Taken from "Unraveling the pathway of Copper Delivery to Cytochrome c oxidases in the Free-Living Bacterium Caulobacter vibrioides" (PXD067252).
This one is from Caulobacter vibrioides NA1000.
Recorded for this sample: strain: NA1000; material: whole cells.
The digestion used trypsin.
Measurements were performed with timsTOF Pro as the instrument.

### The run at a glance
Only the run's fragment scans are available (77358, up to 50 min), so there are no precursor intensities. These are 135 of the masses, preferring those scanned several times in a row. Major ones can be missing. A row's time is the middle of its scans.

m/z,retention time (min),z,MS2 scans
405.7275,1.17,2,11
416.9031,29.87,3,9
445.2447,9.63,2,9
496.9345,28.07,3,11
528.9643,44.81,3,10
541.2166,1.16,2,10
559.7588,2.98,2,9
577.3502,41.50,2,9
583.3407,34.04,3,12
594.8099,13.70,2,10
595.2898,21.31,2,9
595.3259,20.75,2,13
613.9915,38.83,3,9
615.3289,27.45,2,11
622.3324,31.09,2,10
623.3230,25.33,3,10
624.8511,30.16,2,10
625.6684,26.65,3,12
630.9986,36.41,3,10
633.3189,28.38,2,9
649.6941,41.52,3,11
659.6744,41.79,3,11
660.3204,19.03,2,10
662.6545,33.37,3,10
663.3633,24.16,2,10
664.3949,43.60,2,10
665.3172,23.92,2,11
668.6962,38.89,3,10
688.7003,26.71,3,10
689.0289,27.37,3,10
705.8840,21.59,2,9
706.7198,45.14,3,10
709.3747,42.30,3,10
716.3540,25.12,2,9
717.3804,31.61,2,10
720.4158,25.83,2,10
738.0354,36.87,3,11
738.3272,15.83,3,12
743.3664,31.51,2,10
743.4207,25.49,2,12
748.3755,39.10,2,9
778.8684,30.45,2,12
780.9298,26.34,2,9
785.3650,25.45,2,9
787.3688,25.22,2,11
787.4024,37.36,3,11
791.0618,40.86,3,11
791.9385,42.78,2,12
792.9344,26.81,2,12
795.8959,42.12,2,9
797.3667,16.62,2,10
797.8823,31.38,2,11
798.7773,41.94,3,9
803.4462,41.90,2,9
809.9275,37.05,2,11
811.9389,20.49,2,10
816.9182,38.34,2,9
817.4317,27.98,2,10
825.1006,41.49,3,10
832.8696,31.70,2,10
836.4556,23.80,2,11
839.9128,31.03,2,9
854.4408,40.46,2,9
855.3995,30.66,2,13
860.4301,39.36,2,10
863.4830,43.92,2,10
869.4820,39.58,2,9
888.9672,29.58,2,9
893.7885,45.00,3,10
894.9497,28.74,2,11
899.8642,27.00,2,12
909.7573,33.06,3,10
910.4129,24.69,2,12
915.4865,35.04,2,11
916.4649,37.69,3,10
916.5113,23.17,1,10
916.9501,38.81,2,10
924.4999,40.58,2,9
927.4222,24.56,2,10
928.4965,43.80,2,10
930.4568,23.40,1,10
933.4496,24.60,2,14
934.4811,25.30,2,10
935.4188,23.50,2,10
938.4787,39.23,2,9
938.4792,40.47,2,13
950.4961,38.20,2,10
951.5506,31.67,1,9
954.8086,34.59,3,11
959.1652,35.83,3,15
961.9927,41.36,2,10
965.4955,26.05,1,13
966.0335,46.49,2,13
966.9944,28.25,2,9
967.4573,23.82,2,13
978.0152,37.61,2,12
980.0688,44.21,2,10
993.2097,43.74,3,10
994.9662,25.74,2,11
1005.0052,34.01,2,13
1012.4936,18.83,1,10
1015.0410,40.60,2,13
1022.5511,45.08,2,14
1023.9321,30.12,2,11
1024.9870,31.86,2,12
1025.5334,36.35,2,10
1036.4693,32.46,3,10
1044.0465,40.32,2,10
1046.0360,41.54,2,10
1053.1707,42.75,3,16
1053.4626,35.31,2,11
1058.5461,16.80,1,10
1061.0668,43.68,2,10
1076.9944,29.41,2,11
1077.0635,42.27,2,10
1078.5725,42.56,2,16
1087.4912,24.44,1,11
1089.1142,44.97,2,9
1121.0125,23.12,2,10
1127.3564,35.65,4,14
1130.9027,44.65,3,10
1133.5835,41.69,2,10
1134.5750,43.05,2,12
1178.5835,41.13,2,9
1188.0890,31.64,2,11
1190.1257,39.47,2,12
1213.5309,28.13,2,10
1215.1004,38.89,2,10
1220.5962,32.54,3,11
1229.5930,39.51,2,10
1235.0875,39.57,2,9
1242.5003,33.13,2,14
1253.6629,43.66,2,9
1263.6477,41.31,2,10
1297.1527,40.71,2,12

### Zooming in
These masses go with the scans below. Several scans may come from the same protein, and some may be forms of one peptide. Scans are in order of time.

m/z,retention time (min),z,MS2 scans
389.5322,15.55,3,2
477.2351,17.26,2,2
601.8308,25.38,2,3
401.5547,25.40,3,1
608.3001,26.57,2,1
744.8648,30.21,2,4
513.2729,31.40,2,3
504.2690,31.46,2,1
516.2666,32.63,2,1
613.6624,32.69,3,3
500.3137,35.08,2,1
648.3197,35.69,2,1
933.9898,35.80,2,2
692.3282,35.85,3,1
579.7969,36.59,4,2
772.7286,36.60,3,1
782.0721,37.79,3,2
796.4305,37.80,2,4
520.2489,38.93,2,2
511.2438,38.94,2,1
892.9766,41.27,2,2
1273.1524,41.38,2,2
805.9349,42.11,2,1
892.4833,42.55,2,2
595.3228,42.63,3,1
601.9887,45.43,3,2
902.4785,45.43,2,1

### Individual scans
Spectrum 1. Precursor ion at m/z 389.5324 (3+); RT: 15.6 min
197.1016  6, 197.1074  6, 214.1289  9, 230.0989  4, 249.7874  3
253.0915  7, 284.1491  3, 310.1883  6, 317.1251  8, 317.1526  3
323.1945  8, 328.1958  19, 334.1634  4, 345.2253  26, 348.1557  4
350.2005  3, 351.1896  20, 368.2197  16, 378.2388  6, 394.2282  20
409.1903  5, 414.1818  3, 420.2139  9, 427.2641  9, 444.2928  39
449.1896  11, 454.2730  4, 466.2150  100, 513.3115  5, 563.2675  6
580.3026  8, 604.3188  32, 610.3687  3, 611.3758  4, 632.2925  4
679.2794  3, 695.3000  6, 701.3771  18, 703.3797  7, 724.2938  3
Peptide: GRHDPC[Carbamidomethyl]VGIR (prob. 80%); else GRHDPC[Carbamidomethyl]VGLR (prob. 20%)
Protein: Chorismate synthase (aroC, B8H3W7)
Annotation, assuming the first:
345.23  y(3)
444.29  y(4)
604.32  y(5)
701.38  y(6)
214.13  b(2)
351.19  b(3)
466.22  b(4)
563.27  b(5)
328.20  y(3)-NH3
427.26  y(4)-NH3
197.10  b(2)-NH3
334.16  b(3)-NH3
449.19  b(4)-NH3
323.19  a(3)
253.09  internal HD
317.13  internal C[Carbamidomethyl]VG
414.18  internal PC[Carbamidomethyl]VG

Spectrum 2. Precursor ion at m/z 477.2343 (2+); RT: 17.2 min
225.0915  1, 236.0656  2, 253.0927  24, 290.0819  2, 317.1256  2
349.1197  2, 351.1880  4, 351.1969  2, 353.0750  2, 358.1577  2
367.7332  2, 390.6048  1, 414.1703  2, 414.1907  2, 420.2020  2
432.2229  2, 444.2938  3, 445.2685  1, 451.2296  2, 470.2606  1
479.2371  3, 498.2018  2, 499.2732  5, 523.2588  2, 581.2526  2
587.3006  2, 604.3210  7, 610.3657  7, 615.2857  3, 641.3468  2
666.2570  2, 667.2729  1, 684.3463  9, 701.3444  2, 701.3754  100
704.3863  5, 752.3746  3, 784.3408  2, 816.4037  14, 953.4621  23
Peptide: HDPC[Carbamidomethyl]VGIR (prob. 80%); else HDPC[Carbamidomethyl]VGLR (prob. 20%)
Protein: Chorismate synthase (aroC, B8H3W7)
Annotation, assuming the first:
444.29  y(4)
604.32  y(5)
701.38  y(6)
351.19  y(6)^2
816.40  y(7)
253.09  b(2)
666.26  b(6)
587.30  y(5)-NH3
684.35  y(6)-NH3
953.46  p
317.13  internal C[Carbamidomethyl]VG

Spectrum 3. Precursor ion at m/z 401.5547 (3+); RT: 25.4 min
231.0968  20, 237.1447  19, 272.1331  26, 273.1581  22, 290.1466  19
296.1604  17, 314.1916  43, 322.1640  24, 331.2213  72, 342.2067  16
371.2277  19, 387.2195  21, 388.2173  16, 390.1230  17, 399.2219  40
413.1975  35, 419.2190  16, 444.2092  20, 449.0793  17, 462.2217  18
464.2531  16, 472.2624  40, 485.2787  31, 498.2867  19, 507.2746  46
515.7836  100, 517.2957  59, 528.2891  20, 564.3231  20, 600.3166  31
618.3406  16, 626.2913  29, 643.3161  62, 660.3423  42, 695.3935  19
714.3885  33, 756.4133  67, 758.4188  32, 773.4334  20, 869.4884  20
Peptide: TASGILDVDRR (prob. 99%)
Protein: TonB-dependent receptor (CC_0028, Q9AC38)
Annotation:
331.22  y(2)
273.16  y(4)^2
660.34  y(5)
773.43  y(6)
387.22  y(6)^2
472.26  y(8)^2
515.78  y(9)^2
314.19  y(2)-NH3
528.29  y(4)-NH3
643.32  y(5)-NH3
322.16  y(5)-NH3^2
756.41  y(6)-NH3
869.49  y(7)-NH3
507.27  y(9)-NH3^2
272.13  internal DR
371.23  internal SGIL
399.22  internal GILD

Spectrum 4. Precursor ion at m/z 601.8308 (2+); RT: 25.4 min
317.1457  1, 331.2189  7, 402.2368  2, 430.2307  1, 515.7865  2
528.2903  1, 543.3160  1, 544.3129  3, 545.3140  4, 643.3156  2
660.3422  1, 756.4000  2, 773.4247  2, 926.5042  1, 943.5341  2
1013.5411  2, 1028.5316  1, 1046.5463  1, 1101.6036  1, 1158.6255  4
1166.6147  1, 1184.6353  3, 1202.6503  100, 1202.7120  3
The same neutral mass as scan 3, at another charge and at about the same time. The peaks in common include that scan's y(2), y(5), y(6) and y(9)^2.
Peptide: TASGILDVDRR (prob. 99%)
Protein: TonB-dependent receptor (CC_0028, Q9AC38)
Annotation:
331.22  y(2)
545.31  y(4)
660.34  y(5)
773.42  y(6)
943.53  y(8)
515.79  y(9)^2
1101.60  y(10)
317.15  b(4)
430.23  b(5)
543.32  b(6)
1028.53  b(10)
528.29  y(4)-NH3
643.32  y(5)-NH3
756.40  y(6)-NH3
926.50  y(8)-NH3
1013.54  y(9)-NH3
402.24  a(5)
1202.65  p

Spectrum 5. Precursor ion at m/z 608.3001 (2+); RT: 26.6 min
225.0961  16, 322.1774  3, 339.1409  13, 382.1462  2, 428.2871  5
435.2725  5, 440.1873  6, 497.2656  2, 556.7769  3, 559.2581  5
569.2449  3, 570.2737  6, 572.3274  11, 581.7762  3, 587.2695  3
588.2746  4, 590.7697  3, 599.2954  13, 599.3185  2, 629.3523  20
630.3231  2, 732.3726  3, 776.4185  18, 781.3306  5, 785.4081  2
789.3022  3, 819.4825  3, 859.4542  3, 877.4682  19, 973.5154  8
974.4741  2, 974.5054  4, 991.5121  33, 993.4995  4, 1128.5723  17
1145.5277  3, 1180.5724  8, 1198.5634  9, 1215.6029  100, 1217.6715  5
Peptide: SHNTFGHLFR (prob. 90%)
Protein: Chorismate synthase (aroC, B8H3W7)
Annotation:
435.27  y(3)
572.33  y(4)
629.35  y(5)
776.42  y(6)
877.47  y(7)
991.51  y(8)
1128.57  y(9)
225.10  b(2)
339.14  b(3)
440.19  b(4)
781.33  b(7)
859.45  y(7)-H2O
973.52  y(8)-H2O
974.47  y(8)-NH3
569.24  b(5)-H2O
599.30  p-H2O^2
1215.60  p

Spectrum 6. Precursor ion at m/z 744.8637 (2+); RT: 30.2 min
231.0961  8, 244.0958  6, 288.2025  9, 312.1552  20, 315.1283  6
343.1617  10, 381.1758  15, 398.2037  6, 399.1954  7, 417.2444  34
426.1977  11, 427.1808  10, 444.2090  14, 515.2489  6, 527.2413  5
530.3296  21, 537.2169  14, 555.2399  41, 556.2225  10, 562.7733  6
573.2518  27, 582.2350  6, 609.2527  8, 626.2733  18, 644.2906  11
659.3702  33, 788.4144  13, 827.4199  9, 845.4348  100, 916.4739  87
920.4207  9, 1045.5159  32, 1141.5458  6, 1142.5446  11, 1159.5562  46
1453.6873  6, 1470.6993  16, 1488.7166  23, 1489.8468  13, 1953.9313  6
Peptide: ETVNEAGEEIELR (prob. 99%)
Protein: Chorismate synthase (aroC, B8H3W7)
Annotation:
288.20  y(2)
417.24  y(3)
530.33  y(4)
659.37  y(5)
788.41  y(6)
845.43  y(7)
916.47  y(8)
1045.52  y(9)
1159.56  y(10)
231.10  b(2)
444.21  b(4)
573.25  b(5)
644.29  b(6)
827.42  y(7)-H2O
1141.55  y(10)-H2O
312.16  b(3)-H2O
426.20  b(4)-H2O
427.18  b(4)-NH3
555.24  b(5)-H2O
556.22  b(5)-NH3
626.27  b(6)-H2O
1488.72  p
315.13  internal NEA
343.16  internal VNE

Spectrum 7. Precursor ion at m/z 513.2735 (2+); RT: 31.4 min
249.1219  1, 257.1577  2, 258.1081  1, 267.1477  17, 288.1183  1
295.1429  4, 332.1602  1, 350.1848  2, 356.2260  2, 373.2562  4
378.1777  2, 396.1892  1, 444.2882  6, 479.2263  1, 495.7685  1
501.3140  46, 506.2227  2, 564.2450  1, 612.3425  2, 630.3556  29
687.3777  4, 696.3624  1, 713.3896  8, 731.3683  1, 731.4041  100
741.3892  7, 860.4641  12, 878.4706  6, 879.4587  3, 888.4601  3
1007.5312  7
Peptide: FFTEGAVVR (prob. 99%)
Protein: Membrane fusion protein (MFP) family protein (rsaE, A0A0H3C6E1)
Annotation:
373.26  y(3)
444.29  y(4)
501.31  y(5)
630.36  y(6)
731.40  y(7)
878.47  y(8)
295.14  b(2)
396.19  b(3)
257.16  y(2)-NH3
356.23  y(3)-NH3
612.34  y(6)-H2O
713.39  y(7)-H2O
860.46  y(8)-H2O
378.18  b(3)-H2O
564.25  b(5)-H2O
267.15  a(2)
249.12  internal FT
258.11  internal EGA
288.12  internal TEG

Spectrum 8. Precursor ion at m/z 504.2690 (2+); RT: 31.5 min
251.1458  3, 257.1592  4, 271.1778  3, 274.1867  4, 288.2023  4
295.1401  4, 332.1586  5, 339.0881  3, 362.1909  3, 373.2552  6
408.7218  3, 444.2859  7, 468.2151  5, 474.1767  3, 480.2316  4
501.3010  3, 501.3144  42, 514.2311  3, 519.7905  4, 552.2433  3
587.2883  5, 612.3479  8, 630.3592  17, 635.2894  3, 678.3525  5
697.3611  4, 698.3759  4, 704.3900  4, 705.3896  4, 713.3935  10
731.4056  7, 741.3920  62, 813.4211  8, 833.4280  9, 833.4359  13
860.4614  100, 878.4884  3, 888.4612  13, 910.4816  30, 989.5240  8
Against scan 7, the neutral mass is about 18.01 Da lighter. Recurring here: that scan's b(2), y(3), y(4), y(5) and y(6). Moved by the same mass: scan 7's y(7) to 713.39, y(8) to 860.46.
Peptide: FFT[Dehydrated]EGAVVR (prob. 85%); else another sequence or form (prob. 15%)
Protein: Membrane fusion protein (MFP) family protein (rsaE, A0A0H3C6E1)
Annotation:
274.19  y(2)
373.26  y(3)
444.29  y(4)
501.31  y(5)
630.36  y(6)
713.39  y(7)
860.46  y(8)
295.14  b(2)
635.29  b(6)
833.43  b(8)
257.16  y(2)-NH3
612.35  y(6)-H2O

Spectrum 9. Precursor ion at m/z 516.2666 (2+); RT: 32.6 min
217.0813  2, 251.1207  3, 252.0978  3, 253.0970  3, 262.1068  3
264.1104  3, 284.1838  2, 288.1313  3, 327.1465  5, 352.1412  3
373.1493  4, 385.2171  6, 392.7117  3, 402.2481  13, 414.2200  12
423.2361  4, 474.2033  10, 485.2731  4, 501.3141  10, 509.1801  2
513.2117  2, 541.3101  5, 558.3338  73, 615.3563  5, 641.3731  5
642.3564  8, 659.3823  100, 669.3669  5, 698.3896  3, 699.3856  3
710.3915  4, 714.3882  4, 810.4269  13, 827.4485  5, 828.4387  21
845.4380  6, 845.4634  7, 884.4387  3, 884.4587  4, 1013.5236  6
Peptide: DAWTGVINR (prob. 99%)
Protein: TonB-dependent receptor (CC_0028, Q9AC38)
Annotation:
402.25  y(3)
501.31  y(4)
558.33  y(5)
659.38  y(6)
845.46  y(7)
423.24  y(7)^2
373.15  b(3)
474.20  b(4)
385.22  y(3)-NH3
541.31  y(5)-NH3
641.37  y(6)-H2O
642.36  y(6)-NH3
827.45  y(7)-H2O
828.44  y(7)-NH3
513.21  b(5)-H2O

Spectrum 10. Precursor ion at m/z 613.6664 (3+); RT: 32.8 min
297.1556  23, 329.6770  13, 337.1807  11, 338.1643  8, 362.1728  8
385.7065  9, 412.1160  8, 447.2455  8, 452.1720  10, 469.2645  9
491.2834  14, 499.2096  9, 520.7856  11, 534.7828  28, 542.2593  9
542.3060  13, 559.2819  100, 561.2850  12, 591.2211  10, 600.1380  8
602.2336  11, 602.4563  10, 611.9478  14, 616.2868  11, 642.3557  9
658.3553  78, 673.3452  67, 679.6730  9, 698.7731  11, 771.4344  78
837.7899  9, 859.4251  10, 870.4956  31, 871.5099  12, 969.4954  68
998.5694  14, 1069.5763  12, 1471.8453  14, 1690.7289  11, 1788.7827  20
Peptide: GRVTAGMPAQVIVPTGER (prob. 90%)
Protein: Membrane fusion protein (MFP) family protein (rsaE, A0A0H3C6E1)
Annotation:
559.28  y(5)
658.36  y(6)
329.68  y(6)^2
771.43  y(7)
870.50  y(8)
998.57  y(9)
542.31  b(6)
673.35  b(7)
337.18  b(7)^2
385.71  b(8)^2
969.50  b(10)
534.78  b(11)^2
542.26  y(5)-NH3
297.16  internal PAQ

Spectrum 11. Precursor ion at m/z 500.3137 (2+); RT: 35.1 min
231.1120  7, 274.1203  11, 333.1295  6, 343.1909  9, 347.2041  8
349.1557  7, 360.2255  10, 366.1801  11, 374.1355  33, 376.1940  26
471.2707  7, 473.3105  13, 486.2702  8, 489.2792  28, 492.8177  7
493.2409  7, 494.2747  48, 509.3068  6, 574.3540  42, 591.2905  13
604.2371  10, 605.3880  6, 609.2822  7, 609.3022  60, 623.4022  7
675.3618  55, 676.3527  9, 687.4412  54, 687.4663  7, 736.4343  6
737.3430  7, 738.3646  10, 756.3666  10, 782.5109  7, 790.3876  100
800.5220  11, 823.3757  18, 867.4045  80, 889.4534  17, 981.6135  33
Peptide: QAILTINVK (prob. 99%)
Protein: TonB-dependent receptor (CC_0028, Q9AC38)
Annotation:
360.23  y(3)
473.31  y(4)
574.35  y(5)
687.44  y(6)
800.52  y(7)
343.19  y(3)-NH3
782.51  y(7)-H2O
509.31  b(5)-H2O
736.43  b(7)-H2O

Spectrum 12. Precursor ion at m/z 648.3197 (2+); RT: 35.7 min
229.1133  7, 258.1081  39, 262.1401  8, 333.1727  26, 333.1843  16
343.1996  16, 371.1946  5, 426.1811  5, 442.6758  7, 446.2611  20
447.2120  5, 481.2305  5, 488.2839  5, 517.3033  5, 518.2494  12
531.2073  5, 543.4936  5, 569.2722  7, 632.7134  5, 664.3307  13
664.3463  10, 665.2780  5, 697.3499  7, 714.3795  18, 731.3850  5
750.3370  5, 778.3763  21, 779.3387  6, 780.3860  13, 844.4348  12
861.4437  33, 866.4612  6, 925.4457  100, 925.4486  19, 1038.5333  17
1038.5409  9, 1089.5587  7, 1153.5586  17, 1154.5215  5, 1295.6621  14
Peptide: AADIFNM[Oxidation]ALADK (prob. 99%)
Protein: Deoxyhypusine synthase-like protein (CC_0359, Q9AB72)
Annotation:
262.14  y(2)
333.17  y(3)
446.26  y(4)
517.30  y(5)
664.33  y(6)
778.38  y(7)
925.45  y(8)
1038.53  y(9)
1153.56  y(10)
258.11  b(3)
371.19  b(4)
779.34  b(7)
714.38  y(7)-CH4SO
861.44  y(8)-CH4SO
1089.56  y(10)-CH4SO
343.20  a(4)

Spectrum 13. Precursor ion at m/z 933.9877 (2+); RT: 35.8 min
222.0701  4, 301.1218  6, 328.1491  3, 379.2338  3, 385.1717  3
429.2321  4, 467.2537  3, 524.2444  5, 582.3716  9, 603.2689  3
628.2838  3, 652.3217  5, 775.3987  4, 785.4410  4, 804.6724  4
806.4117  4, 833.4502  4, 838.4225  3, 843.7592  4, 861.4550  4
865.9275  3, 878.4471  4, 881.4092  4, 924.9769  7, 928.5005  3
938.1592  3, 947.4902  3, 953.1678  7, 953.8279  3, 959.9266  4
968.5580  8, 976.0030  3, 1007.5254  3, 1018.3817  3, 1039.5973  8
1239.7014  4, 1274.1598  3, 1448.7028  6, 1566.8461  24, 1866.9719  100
Peptide: WNPTETVAAVTDLHGKK (prob. 90%)
Protein: TonB-dependent receptor (CC_0028, Q9AC38)
Annotation:
582.37  y(5)
968.56  y(9)
1039.60  y(10)
1239.70  y(12)
1566.85  y(15)
628.28  b(5)
881.41  b(8)-H2O
924.98  p-H2O^2
1866.97  p
328.15  internal PTE
429.23  internal VTDL

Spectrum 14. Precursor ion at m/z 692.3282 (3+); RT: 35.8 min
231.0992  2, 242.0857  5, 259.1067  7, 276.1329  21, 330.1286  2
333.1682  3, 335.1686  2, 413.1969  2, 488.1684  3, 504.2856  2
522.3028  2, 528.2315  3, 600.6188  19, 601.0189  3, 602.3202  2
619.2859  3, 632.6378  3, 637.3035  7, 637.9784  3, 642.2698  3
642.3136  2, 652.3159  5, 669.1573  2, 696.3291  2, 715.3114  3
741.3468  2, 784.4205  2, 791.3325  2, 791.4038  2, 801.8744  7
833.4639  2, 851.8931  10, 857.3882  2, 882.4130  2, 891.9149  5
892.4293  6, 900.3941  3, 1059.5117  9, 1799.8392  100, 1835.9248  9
Peptide: FQPTDVDNVHMGMVTEVR (prob. 90%)
Protein: Membrane fusion protein (MFP) family protein (rsaE, A0A0H3C6E1)
Annotation:
791.40  y(7)
1059.51  y(9)
851.89  y(15)^2
1799.84  y(16)
600.62  y(16)^3
276.13  b(2)
891.91  y(16)-NH3^2
259.11  b(2)-NH3
330.13  internal DVD
528.23  internal PTDVD
642.27  internal PTDVDN

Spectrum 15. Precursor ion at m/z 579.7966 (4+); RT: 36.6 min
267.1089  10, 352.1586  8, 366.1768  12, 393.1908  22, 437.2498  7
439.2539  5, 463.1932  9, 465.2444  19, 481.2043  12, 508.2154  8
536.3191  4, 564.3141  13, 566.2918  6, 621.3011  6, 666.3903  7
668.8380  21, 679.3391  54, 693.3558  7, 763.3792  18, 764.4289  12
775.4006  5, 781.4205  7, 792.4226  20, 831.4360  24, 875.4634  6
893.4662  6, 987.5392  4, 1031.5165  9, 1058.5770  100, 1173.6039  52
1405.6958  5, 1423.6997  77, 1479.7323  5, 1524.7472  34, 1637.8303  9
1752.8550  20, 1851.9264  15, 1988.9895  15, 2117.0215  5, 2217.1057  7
Peptide: VVEHVDITSYDARPIIDSMR (prob. 99%)
Protein: Deoxyhypusine synthase-like protein (CC_0359, Q9AB72)
Annotation:
393.19  y(3)
508.22  y(4)
621.30  y(5)
831.44  y(7)
987.54  y(8)
1058.58  y(9)
1173.60  y(10)
668.84  y(11)^2
1423.70  y(12)
1524.75  y(13)
1637.83  y(14)
1752.86  y(15)
1851.93  y(16)
1988.99  y(17)
2217.11  y(19)
465.24  b(4)
564.31  b(5)
679.34  b(6)
792.42  b(7)
893.47  b(8)
1405.70  y(12)-H2O
875.46  b(8)-H2O
437.25  a(4)
536.32  a(5)
764.43  a(7)
267.11  internal EH
352.16  internal HVD
366.18  internal VEH
439.25  internal PIID
481.20  internal EHVD

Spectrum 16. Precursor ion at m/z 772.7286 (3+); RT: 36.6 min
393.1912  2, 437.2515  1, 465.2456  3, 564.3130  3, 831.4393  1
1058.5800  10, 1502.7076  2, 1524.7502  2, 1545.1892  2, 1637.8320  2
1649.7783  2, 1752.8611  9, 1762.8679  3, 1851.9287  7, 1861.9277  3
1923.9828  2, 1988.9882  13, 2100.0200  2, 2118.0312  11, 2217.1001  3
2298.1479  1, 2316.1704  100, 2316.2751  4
Same neutral mass as scan 15, at another charge and at about the same time. Recurring here: scan 15's y(7), y(9), y(13), y(14), y(15), y(16), y(17) and y(19).
Peptide: VVEHVDITSYDARPIIDSMR (prob. 99%)
Protein: Deoxyhypusine synthase-like protein (CC_0359, Q9AB72)
Annotation:
393.19  y(3)
831.44  y(7)
1058.58  y(9)
1524.75  y(13)
1637.83  y(14)
1752.86  y(15)
1851.93  y(16)
1988.99  y(17)
2118.03  y(18)
2217.10  y(19)
465.25  b(4)
564.31  b(5)
1923.98  b(17)
2100.02  y(18)-H2O
437.25  a(4)
2316.17  p
Probably co-isolated: DNVGAVIFGQDQEIKEGDEVR (3+, m/z 773.38): y(13) 1502.71, y(14) 1649.78, y(15) 1762.87, y(16) 1861.93

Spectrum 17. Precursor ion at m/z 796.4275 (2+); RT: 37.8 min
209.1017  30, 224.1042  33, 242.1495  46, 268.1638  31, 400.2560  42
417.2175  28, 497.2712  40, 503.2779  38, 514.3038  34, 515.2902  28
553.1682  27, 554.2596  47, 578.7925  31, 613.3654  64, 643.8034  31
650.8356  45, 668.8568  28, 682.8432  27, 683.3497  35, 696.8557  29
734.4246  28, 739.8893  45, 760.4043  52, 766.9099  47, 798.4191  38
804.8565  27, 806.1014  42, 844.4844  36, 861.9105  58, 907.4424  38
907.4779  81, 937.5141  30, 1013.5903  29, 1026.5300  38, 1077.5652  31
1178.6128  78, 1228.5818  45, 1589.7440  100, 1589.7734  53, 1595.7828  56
Peptide: IAAGTTGLFM[Oxidation]VGGGVPK (prob. 99%)
Protein: Deoxyhypusine synthase-like protein (CC_0359, Q9AB72)
Annotation:
400.26  y(4)
514.30  y(6)
613.37  y(7)
760.40  y(8)
907.48  y(9)
1077.57  y(11)
1178.61  y(12)
668.86  y(14)^2
739.89  y(16)^2
515.29  b(6)
497.27  b(6)-H2O

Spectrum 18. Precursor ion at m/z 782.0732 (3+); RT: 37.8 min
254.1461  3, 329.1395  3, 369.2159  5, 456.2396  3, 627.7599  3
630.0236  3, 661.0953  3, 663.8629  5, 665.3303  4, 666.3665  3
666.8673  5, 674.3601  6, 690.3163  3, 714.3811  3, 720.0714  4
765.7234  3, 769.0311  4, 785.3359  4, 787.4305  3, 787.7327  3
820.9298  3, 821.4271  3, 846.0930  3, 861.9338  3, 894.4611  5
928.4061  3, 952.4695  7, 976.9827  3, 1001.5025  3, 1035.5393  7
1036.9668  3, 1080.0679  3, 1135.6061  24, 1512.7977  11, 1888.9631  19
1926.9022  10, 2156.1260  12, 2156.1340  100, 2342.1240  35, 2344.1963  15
Peptide: TSPGITFGAGEGGQPLADRPFIR (prob. 90%)
Protein: TonB-dependent receptor (CC_0028, Q9AC38)
Annotation:
663.86  y(12)^2
1512.80  y(14)
820.93  y(16)^2
894.46  y(17)^2
1888.96  y(18)
2156.13  y(21)
456.24  b(5)
2344.20  p
821.43  y(16)^2 isotope

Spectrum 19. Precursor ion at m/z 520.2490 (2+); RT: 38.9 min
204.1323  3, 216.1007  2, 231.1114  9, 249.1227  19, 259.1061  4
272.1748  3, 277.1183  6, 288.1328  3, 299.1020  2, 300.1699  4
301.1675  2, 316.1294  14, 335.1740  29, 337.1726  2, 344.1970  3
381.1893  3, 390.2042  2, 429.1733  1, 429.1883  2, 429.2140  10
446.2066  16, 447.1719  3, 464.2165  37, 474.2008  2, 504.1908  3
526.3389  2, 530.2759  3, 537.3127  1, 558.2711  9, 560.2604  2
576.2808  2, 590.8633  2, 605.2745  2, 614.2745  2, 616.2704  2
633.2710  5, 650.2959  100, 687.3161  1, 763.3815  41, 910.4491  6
Peptide: EFIWEMGK (prob. 99%)
Protein: Deoxyhypusine synthase-like protein (CC_0359, Q9AB72)
Annotation:
204.13  y(2)
335.17  y(3)
464.22  y(4)
650.30  y(5)
763.38  y(6)
910.45  y(7)
277.12  b(2)
390.20  b(3)
576.28  b(4)
446.21  y(4)-H2O
633.27  y(5)-NH3
259.11  b(2)-H2O
558.27  b(4)-H2O
687.32  b(5)-H2O
249.12  a(2)
272.17  internal IW-CO
288.13  internal WE-CO
300.17  internal IW
316.13  internal WE
429.21  internal IWE
447.17  internal WEM
504.19  internal WEMG

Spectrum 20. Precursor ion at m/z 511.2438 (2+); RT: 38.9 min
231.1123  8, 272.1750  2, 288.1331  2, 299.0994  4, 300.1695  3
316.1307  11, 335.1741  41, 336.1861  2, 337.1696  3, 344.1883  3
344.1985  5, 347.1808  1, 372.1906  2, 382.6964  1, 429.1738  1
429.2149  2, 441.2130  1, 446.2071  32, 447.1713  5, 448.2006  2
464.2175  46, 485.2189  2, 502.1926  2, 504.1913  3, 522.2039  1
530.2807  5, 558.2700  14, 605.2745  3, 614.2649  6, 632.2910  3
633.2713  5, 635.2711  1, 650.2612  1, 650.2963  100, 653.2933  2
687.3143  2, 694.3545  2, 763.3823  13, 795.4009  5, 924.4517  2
Against scan 19, the neutral mass is about 18.01 Da lighter. Recurring here: that scan's y(3), y(4), y(5) and y(6). Moved by the same mass: that scan's b(3) to 372.19, b(4) to 558.27.
Peptide: [Glu->pyro-Glu]-EFIWEMGK (prob. 75%); else another sequence or form (prob. 25%)
Protein: Deoxyhypusine synthase-like protein (CC_0359, Q9AB72), if the peptide is right
Annotation:
335.17  y(3)
464.22  y(4)
650.30  y(5)
763.38  y(6)
372.19  b(3)
558.27  b(4)
687.31  b(5)
446.21  y(4)-H2O
632.29  y(5)-H2O
633.27  y(5)-NH3
231.11  a(2)
344.20  a(3)
272.18  internal IW-CO
288.13  internal WE-CO
300.17  internal IW
316.13  internal WE
429.21  internal IWE
447.17  internal WEM
504.19  internal WEMG

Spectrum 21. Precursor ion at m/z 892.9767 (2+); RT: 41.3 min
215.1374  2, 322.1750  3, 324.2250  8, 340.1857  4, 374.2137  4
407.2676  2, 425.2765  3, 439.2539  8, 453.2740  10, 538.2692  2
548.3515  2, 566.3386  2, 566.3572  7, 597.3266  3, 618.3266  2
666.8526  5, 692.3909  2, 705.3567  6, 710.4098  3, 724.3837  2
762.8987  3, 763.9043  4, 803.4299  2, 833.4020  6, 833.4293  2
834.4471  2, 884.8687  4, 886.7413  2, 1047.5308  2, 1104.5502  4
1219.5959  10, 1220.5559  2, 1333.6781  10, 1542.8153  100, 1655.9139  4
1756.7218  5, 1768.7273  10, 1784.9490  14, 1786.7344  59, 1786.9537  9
Peptide: EIPILN[Deamidated]GTIQSLSQDR (prob. 99%)
Protein: Membrane fusion protein (MFP) family protein (rsaE, A0A0H3C6E1)
Annotation:
618.33  y(5)
705.36  y(6)
833.40  y(7)
1047.53  y(9)
1104.55  y(10)
1219.60  y(11)
666.85  y(12)^2
1542.82  y(14)
1655.91  y(15)
340.19  b(3)
453.27  b(4)
566.36  b(5)
762.90  y(14)-H2O^2
322.18  b(3)-H2O
548.35  b(5)-H2O
215.14  a(2)
425.28  a(4)
1784.95  p
439.25  internal PILN[Deamidated]
597.33  internal PILN[Deamidated]GT

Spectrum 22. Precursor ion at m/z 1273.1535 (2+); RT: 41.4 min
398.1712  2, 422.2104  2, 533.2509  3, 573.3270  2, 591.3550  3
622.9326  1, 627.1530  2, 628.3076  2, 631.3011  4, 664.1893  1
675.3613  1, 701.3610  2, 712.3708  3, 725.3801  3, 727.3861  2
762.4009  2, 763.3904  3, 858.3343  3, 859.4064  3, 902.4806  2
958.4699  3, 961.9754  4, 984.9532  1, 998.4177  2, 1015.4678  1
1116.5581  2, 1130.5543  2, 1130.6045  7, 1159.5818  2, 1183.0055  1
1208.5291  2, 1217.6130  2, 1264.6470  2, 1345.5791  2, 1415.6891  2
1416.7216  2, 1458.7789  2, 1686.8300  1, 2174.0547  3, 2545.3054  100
Peptide: AGSSTGAVVEVEATGVPAGWGAPLYAK (prob. 60%); else another sequence or form (prob. 40%)
Protein: Chorismate synthase (aroC, B8H3W7), if the peptide is right
Annotation:
591.36  y(5)
1130.60  y(11)
1458.78  y(15)
631.30  b(8)
859.41  b(10)
958.47  b(11)
1415.69  b(16)
712.37  b(9)-H2O
1264.65  p-NH3^2

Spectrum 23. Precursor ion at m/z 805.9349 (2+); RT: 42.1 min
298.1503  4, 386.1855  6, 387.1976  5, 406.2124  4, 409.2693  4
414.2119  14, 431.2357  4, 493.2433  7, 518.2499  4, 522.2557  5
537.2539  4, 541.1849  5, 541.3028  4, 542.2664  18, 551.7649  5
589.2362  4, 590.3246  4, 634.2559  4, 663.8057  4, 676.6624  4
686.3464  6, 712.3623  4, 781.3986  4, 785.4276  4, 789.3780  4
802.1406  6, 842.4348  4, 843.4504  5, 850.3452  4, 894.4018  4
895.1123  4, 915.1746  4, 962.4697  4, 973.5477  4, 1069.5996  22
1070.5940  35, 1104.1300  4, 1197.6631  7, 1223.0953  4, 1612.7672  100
Peptide: GVWAQPELVIEDVR (prob. 60%); else another sequence or form (prob. 40%)
Protein: Lysophospholipase (CCNA_02165, A0A0H3C8D3), if the peptide is right
Annotation:
518.25  y(4)
1069.60  y(9)
1197.66  y(10)
414.21  b(4)
542.27  b(5)
590.32  y(10)-H2O^2

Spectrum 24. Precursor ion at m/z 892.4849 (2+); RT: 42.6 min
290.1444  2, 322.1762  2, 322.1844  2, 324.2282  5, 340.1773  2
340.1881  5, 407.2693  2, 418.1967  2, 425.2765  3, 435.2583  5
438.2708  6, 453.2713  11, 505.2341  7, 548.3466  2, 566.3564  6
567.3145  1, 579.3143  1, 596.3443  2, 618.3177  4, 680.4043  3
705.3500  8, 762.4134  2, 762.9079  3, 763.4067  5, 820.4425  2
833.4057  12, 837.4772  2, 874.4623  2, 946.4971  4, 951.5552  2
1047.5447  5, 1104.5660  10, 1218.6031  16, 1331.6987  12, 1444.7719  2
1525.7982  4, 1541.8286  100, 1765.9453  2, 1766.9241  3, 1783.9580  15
Relative to scan 21, the neutral mass is about 0.98 Da lighter. Recurring here: scan 21's b(3), b(4), b(5), y(5), y(6), y(7), y(9) and y(10). Shifted by that mass: that scan's y(11) to 1218.60, y(14) to 1541.83.
Peptide: EIPILNGTIQSLSQDR (prob. 99%)
Protein: Membrane fusion protein (MFP) family protein (rsaE, A0A0H3C6E1)
Annotation:
290.14  y(2)
418.20  y(3)
505.23  y(4)
618.32  y(5)
705.35  y(6)
833.41  y(7)
946.50  y(8)
1047.54  y(9)
1104.57  y(10)
1218.60  y(11)
1331.70  y(12)
1444.77  y(13)
1541.83  y(14)
340.19  b(3)
453.27  b(4)
566.36  b(5)
680.40  b(6)
951.56  b(9)
762.41  y(14)-H2O^2
762.91  y(14)-NH3^2
322.18  b(3)-H2O
435.26  b(4)-H2O
548.35  b(5)-H2O
820.44  b(8)-H2O
425.28  a(4)
1783.96  p
324.23  internal IPI
438.27  internal PILN
596.34  internal PILNGT

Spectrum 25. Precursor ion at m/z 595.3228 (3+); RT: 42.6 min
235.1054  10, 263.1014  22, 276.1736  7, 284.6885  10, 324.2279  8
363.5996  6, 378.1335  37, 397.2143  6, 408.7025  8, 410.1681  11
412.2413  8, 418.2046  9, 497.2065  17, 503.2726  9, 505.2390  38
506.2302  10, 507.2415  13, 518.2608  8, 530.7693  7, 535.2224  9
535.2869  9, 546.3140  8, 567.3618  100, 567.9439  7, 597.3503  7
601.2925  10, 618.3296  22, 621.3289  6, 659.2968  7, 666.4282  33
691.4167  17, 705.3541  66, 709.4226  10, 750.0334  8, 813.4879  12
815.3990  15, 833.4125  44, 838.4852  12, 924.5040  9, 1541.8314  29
The same neutral mass as scan 24, in a different charge state and at about the same time. Recurring here: that scan's y(3), y(4), y(6), y(7) and y(14).
Peptide: EIPILNGTIQSLSQDR (prob. 90%)
Protein: Membrane fusion protein (MFP) family protein (rsaE, A0A0H3C6E1)
Annotation:
418.20  y(3)
505.24  y(4)
705.35  y(6)
833.41  y(7)
1541.83  y(14)
601.29  y(5)-NH3
815.40  y(7)-H2O
324.23  internal IPI

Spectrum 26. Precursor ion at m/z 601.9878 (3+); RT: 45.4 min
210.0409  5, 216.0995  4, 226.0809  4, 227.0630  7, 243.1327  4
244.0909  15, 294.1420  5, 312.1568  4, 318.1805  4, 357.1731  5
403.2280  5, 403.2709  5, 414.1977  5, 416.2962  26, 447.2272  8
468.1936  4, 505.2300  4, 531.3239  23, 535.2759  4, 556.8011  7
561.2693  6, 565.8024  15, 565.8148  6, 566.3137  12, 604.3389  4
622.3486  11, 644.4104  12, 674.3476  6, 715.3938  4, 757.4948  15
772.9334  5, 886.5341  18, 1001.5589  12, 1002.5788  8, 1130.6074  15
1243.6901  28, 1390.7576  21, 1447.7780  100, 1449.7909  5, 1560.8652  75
Peptide: DQLGFIEDELIDLRK (prob. 99%)
Protein: Membrane fusion protein (MFP) family protein (rsaE, A0A0H3C6E1)
Annotation:
416.30  y(3)
531.32  y(4)
644.41  y(5)
757.49  y(6)
886.53  y(7)
1001.56  y(8)
1130.61  y(9)
565.80  y(9)^2
1243.69  y(10)
622.35  y(10)^2
1390.76  y(11)
1447.78  y(12)
1560.87  y(13)
244.09  b(2)
357.17  b(3)
414.20  b(4)
561.27  b(5)
674.35  b(6)
556.80  y(9)-H2O^2
715.39  y(12)-H2O^2
226.08  b(2)-H2O
227.06  b(2)-NH3
216.10  a(2)
243.13  internal IE
318.18  internal LGF
505.23  internal FIED

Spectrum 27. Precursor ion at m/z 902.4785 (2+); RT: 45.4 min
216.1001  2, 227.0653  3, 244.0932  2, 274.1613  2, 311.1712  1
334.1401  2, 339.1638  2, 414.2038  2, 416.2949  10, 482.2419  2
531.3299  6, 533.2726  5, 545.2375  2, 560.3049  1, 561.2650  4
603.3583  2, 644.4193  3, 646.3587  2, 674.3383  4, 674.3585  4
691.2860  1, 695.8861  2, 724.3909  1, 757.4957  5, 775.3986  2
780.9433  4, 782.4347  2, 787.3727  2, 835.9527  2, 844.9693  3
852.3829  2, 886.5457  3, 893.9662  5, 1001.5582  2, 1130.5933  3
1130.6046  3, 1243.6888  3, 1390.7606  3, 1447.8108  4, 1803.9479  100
The same neutral mass as scan 26, in a different charge state and at about the same time. Shared peaks include that scan's y(4), y(5), y(6), y(7), y(8), y(9), y(10) and y(11).
Peptide: DQLGFIEDELIDLRK (prob. 99%)
Protein: Membrane fusion protein (MFP) family protein (rsaE, A0A0H3C6E1)
Annotation:
416.29  y(3)
531.33  y(4)
644.42  y(5)
757.50  y(6)
886.55  y(7)
1001.56  y(8)
1130.60  y(9)
1243.69  y(10)
1390.76  y(11)
695.89  y(11)^2
724.39  y(12)^2
780.94  y(13)^2
844.97  y(14)^2
244.09  b(2)
414.20  b(4)
561.27  b(5)
674.36  b(6)
835.95  y(14)-H2O^2
227.07  b(2)-NH3
339.16  b(3)-H2O
216.10  a(2)
533.27  a(5)
646.36  a(6)
893.97  p-NH3^2
1803.95  p

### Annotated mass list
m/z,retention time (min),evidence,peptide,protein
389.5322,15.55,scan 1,GRHDPC[Carbamidomethyl]VGIR (I or L uncertain),aroC
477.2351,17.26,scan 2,HDPC[Carbamidomethyl]VGIR (I or L uncertain),aroC
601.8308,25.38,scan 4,TASGILDVDRR,TonB-dependent receptor (Q9AC38)
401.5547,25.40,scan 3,TASGILDVDRR,TonB-dependent receptor (Q9AC38)
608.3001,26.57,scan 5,SHNTFGHLFR,aroC
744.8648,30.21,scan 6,ETVNEAGEEIELR,aroC
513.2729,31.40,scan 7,FFTEGAVVR,rsaE
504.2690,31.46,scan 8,FFT[Dehydrated]EGAVVR,rsaE
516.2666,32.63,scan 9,DAWTGVINR,TonB-dependent receptor (Q9AC38)
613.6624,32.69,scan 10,GRVTAGMPAQVIVPTGER,rsaE
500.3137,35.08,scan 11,QAILTINVK,TonB-dependent receptor (Q9AC38)
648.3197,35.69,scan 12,AADIFNM[Oxidation]ALADK,CC_0359
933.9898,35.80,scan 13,WNPTETVAAVTDLHGKK,TonB-dependent receptor (Q9AC38)
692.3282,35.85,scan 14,FQPTDVDNVHMGMVTEVR,rsaE
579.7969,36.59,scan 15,VVEHVDITSYDARPIIDSMR,CC_0359
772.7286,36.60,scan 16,VVEHVDITSYDARPIIDSMR,CC_0359
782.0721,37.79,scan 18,TSPGITFGAGEGGQPLADRPFIR,TonB-dependent receptor (Q9AC38)
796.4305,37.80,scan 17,IAAGTTGLFM[Oxidation]VGGGVPK,CC_0359
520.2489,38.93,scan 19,EFIWEMGK,CC_0359
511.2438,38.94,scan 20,[Glu->pyro-Glu]-EFIWEMGK (uncertain),"CC_0359, if the peptide is right"
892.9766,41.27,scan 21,EIPILN[Deamidated]GTIQSLSQDR,rsaE
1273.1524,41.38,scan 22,AGSSTGAVVEVEATGVPAGWGAPLYAK (uncertain),"aroC, if the peptide is right"
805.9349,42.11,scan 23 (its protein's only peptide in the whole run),GVWAQPELVIEDVR (uncertain),"Lysophospholipase (A0A0H3C8D3), if the peptide is right (rests on one peptide)"
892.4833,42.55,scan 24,EIPILNGTIQSLSQDR,rsaE
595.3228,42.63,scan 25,EIPILNGTIQSLSQDR,rsaE
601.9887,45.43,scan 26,DQLGFIEDELIDLRK,rsaE
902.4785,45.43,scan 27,DQLGFIEDELIDLRK,rsaE

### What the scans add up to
- Scans 1, 2, 5 and 6: 4 peptides of Chorismate synthase (aroC, B8H3W7). These scans cover residues 2-11, 313-325 and 328-337 of its 372 residues. Scan 22 may belong here too.
- Scans 3, 4, 9, 11, 13 and 18: 5 peptides of TonB-dependent receptor (CC_0028, Q9AC38). These scans cover residues 184-206, 362-372, 445-461, 525-533 and 842-850 of its 851 residues.
- Scans 7, 8, 10, 14, 21, 24, 25, 26 and 27: 5 peptides of Membrane fusion protein (MFP) family protein (rsaE, A0A0H3C6E1). These scans cover residues 186-200, 301-309, 330-347, 355-370 and 398-415 of its 436 residues.
- Scans 12, 15, 16, 17 and 19: 4 peptides of Deoxyhypusine synthase-like protein (CC_0359, Q9AB72). These scans cover residues 34-53, 65-76, 182-189 and 258-274 of its 367 residues. Scan 20 may belong here too.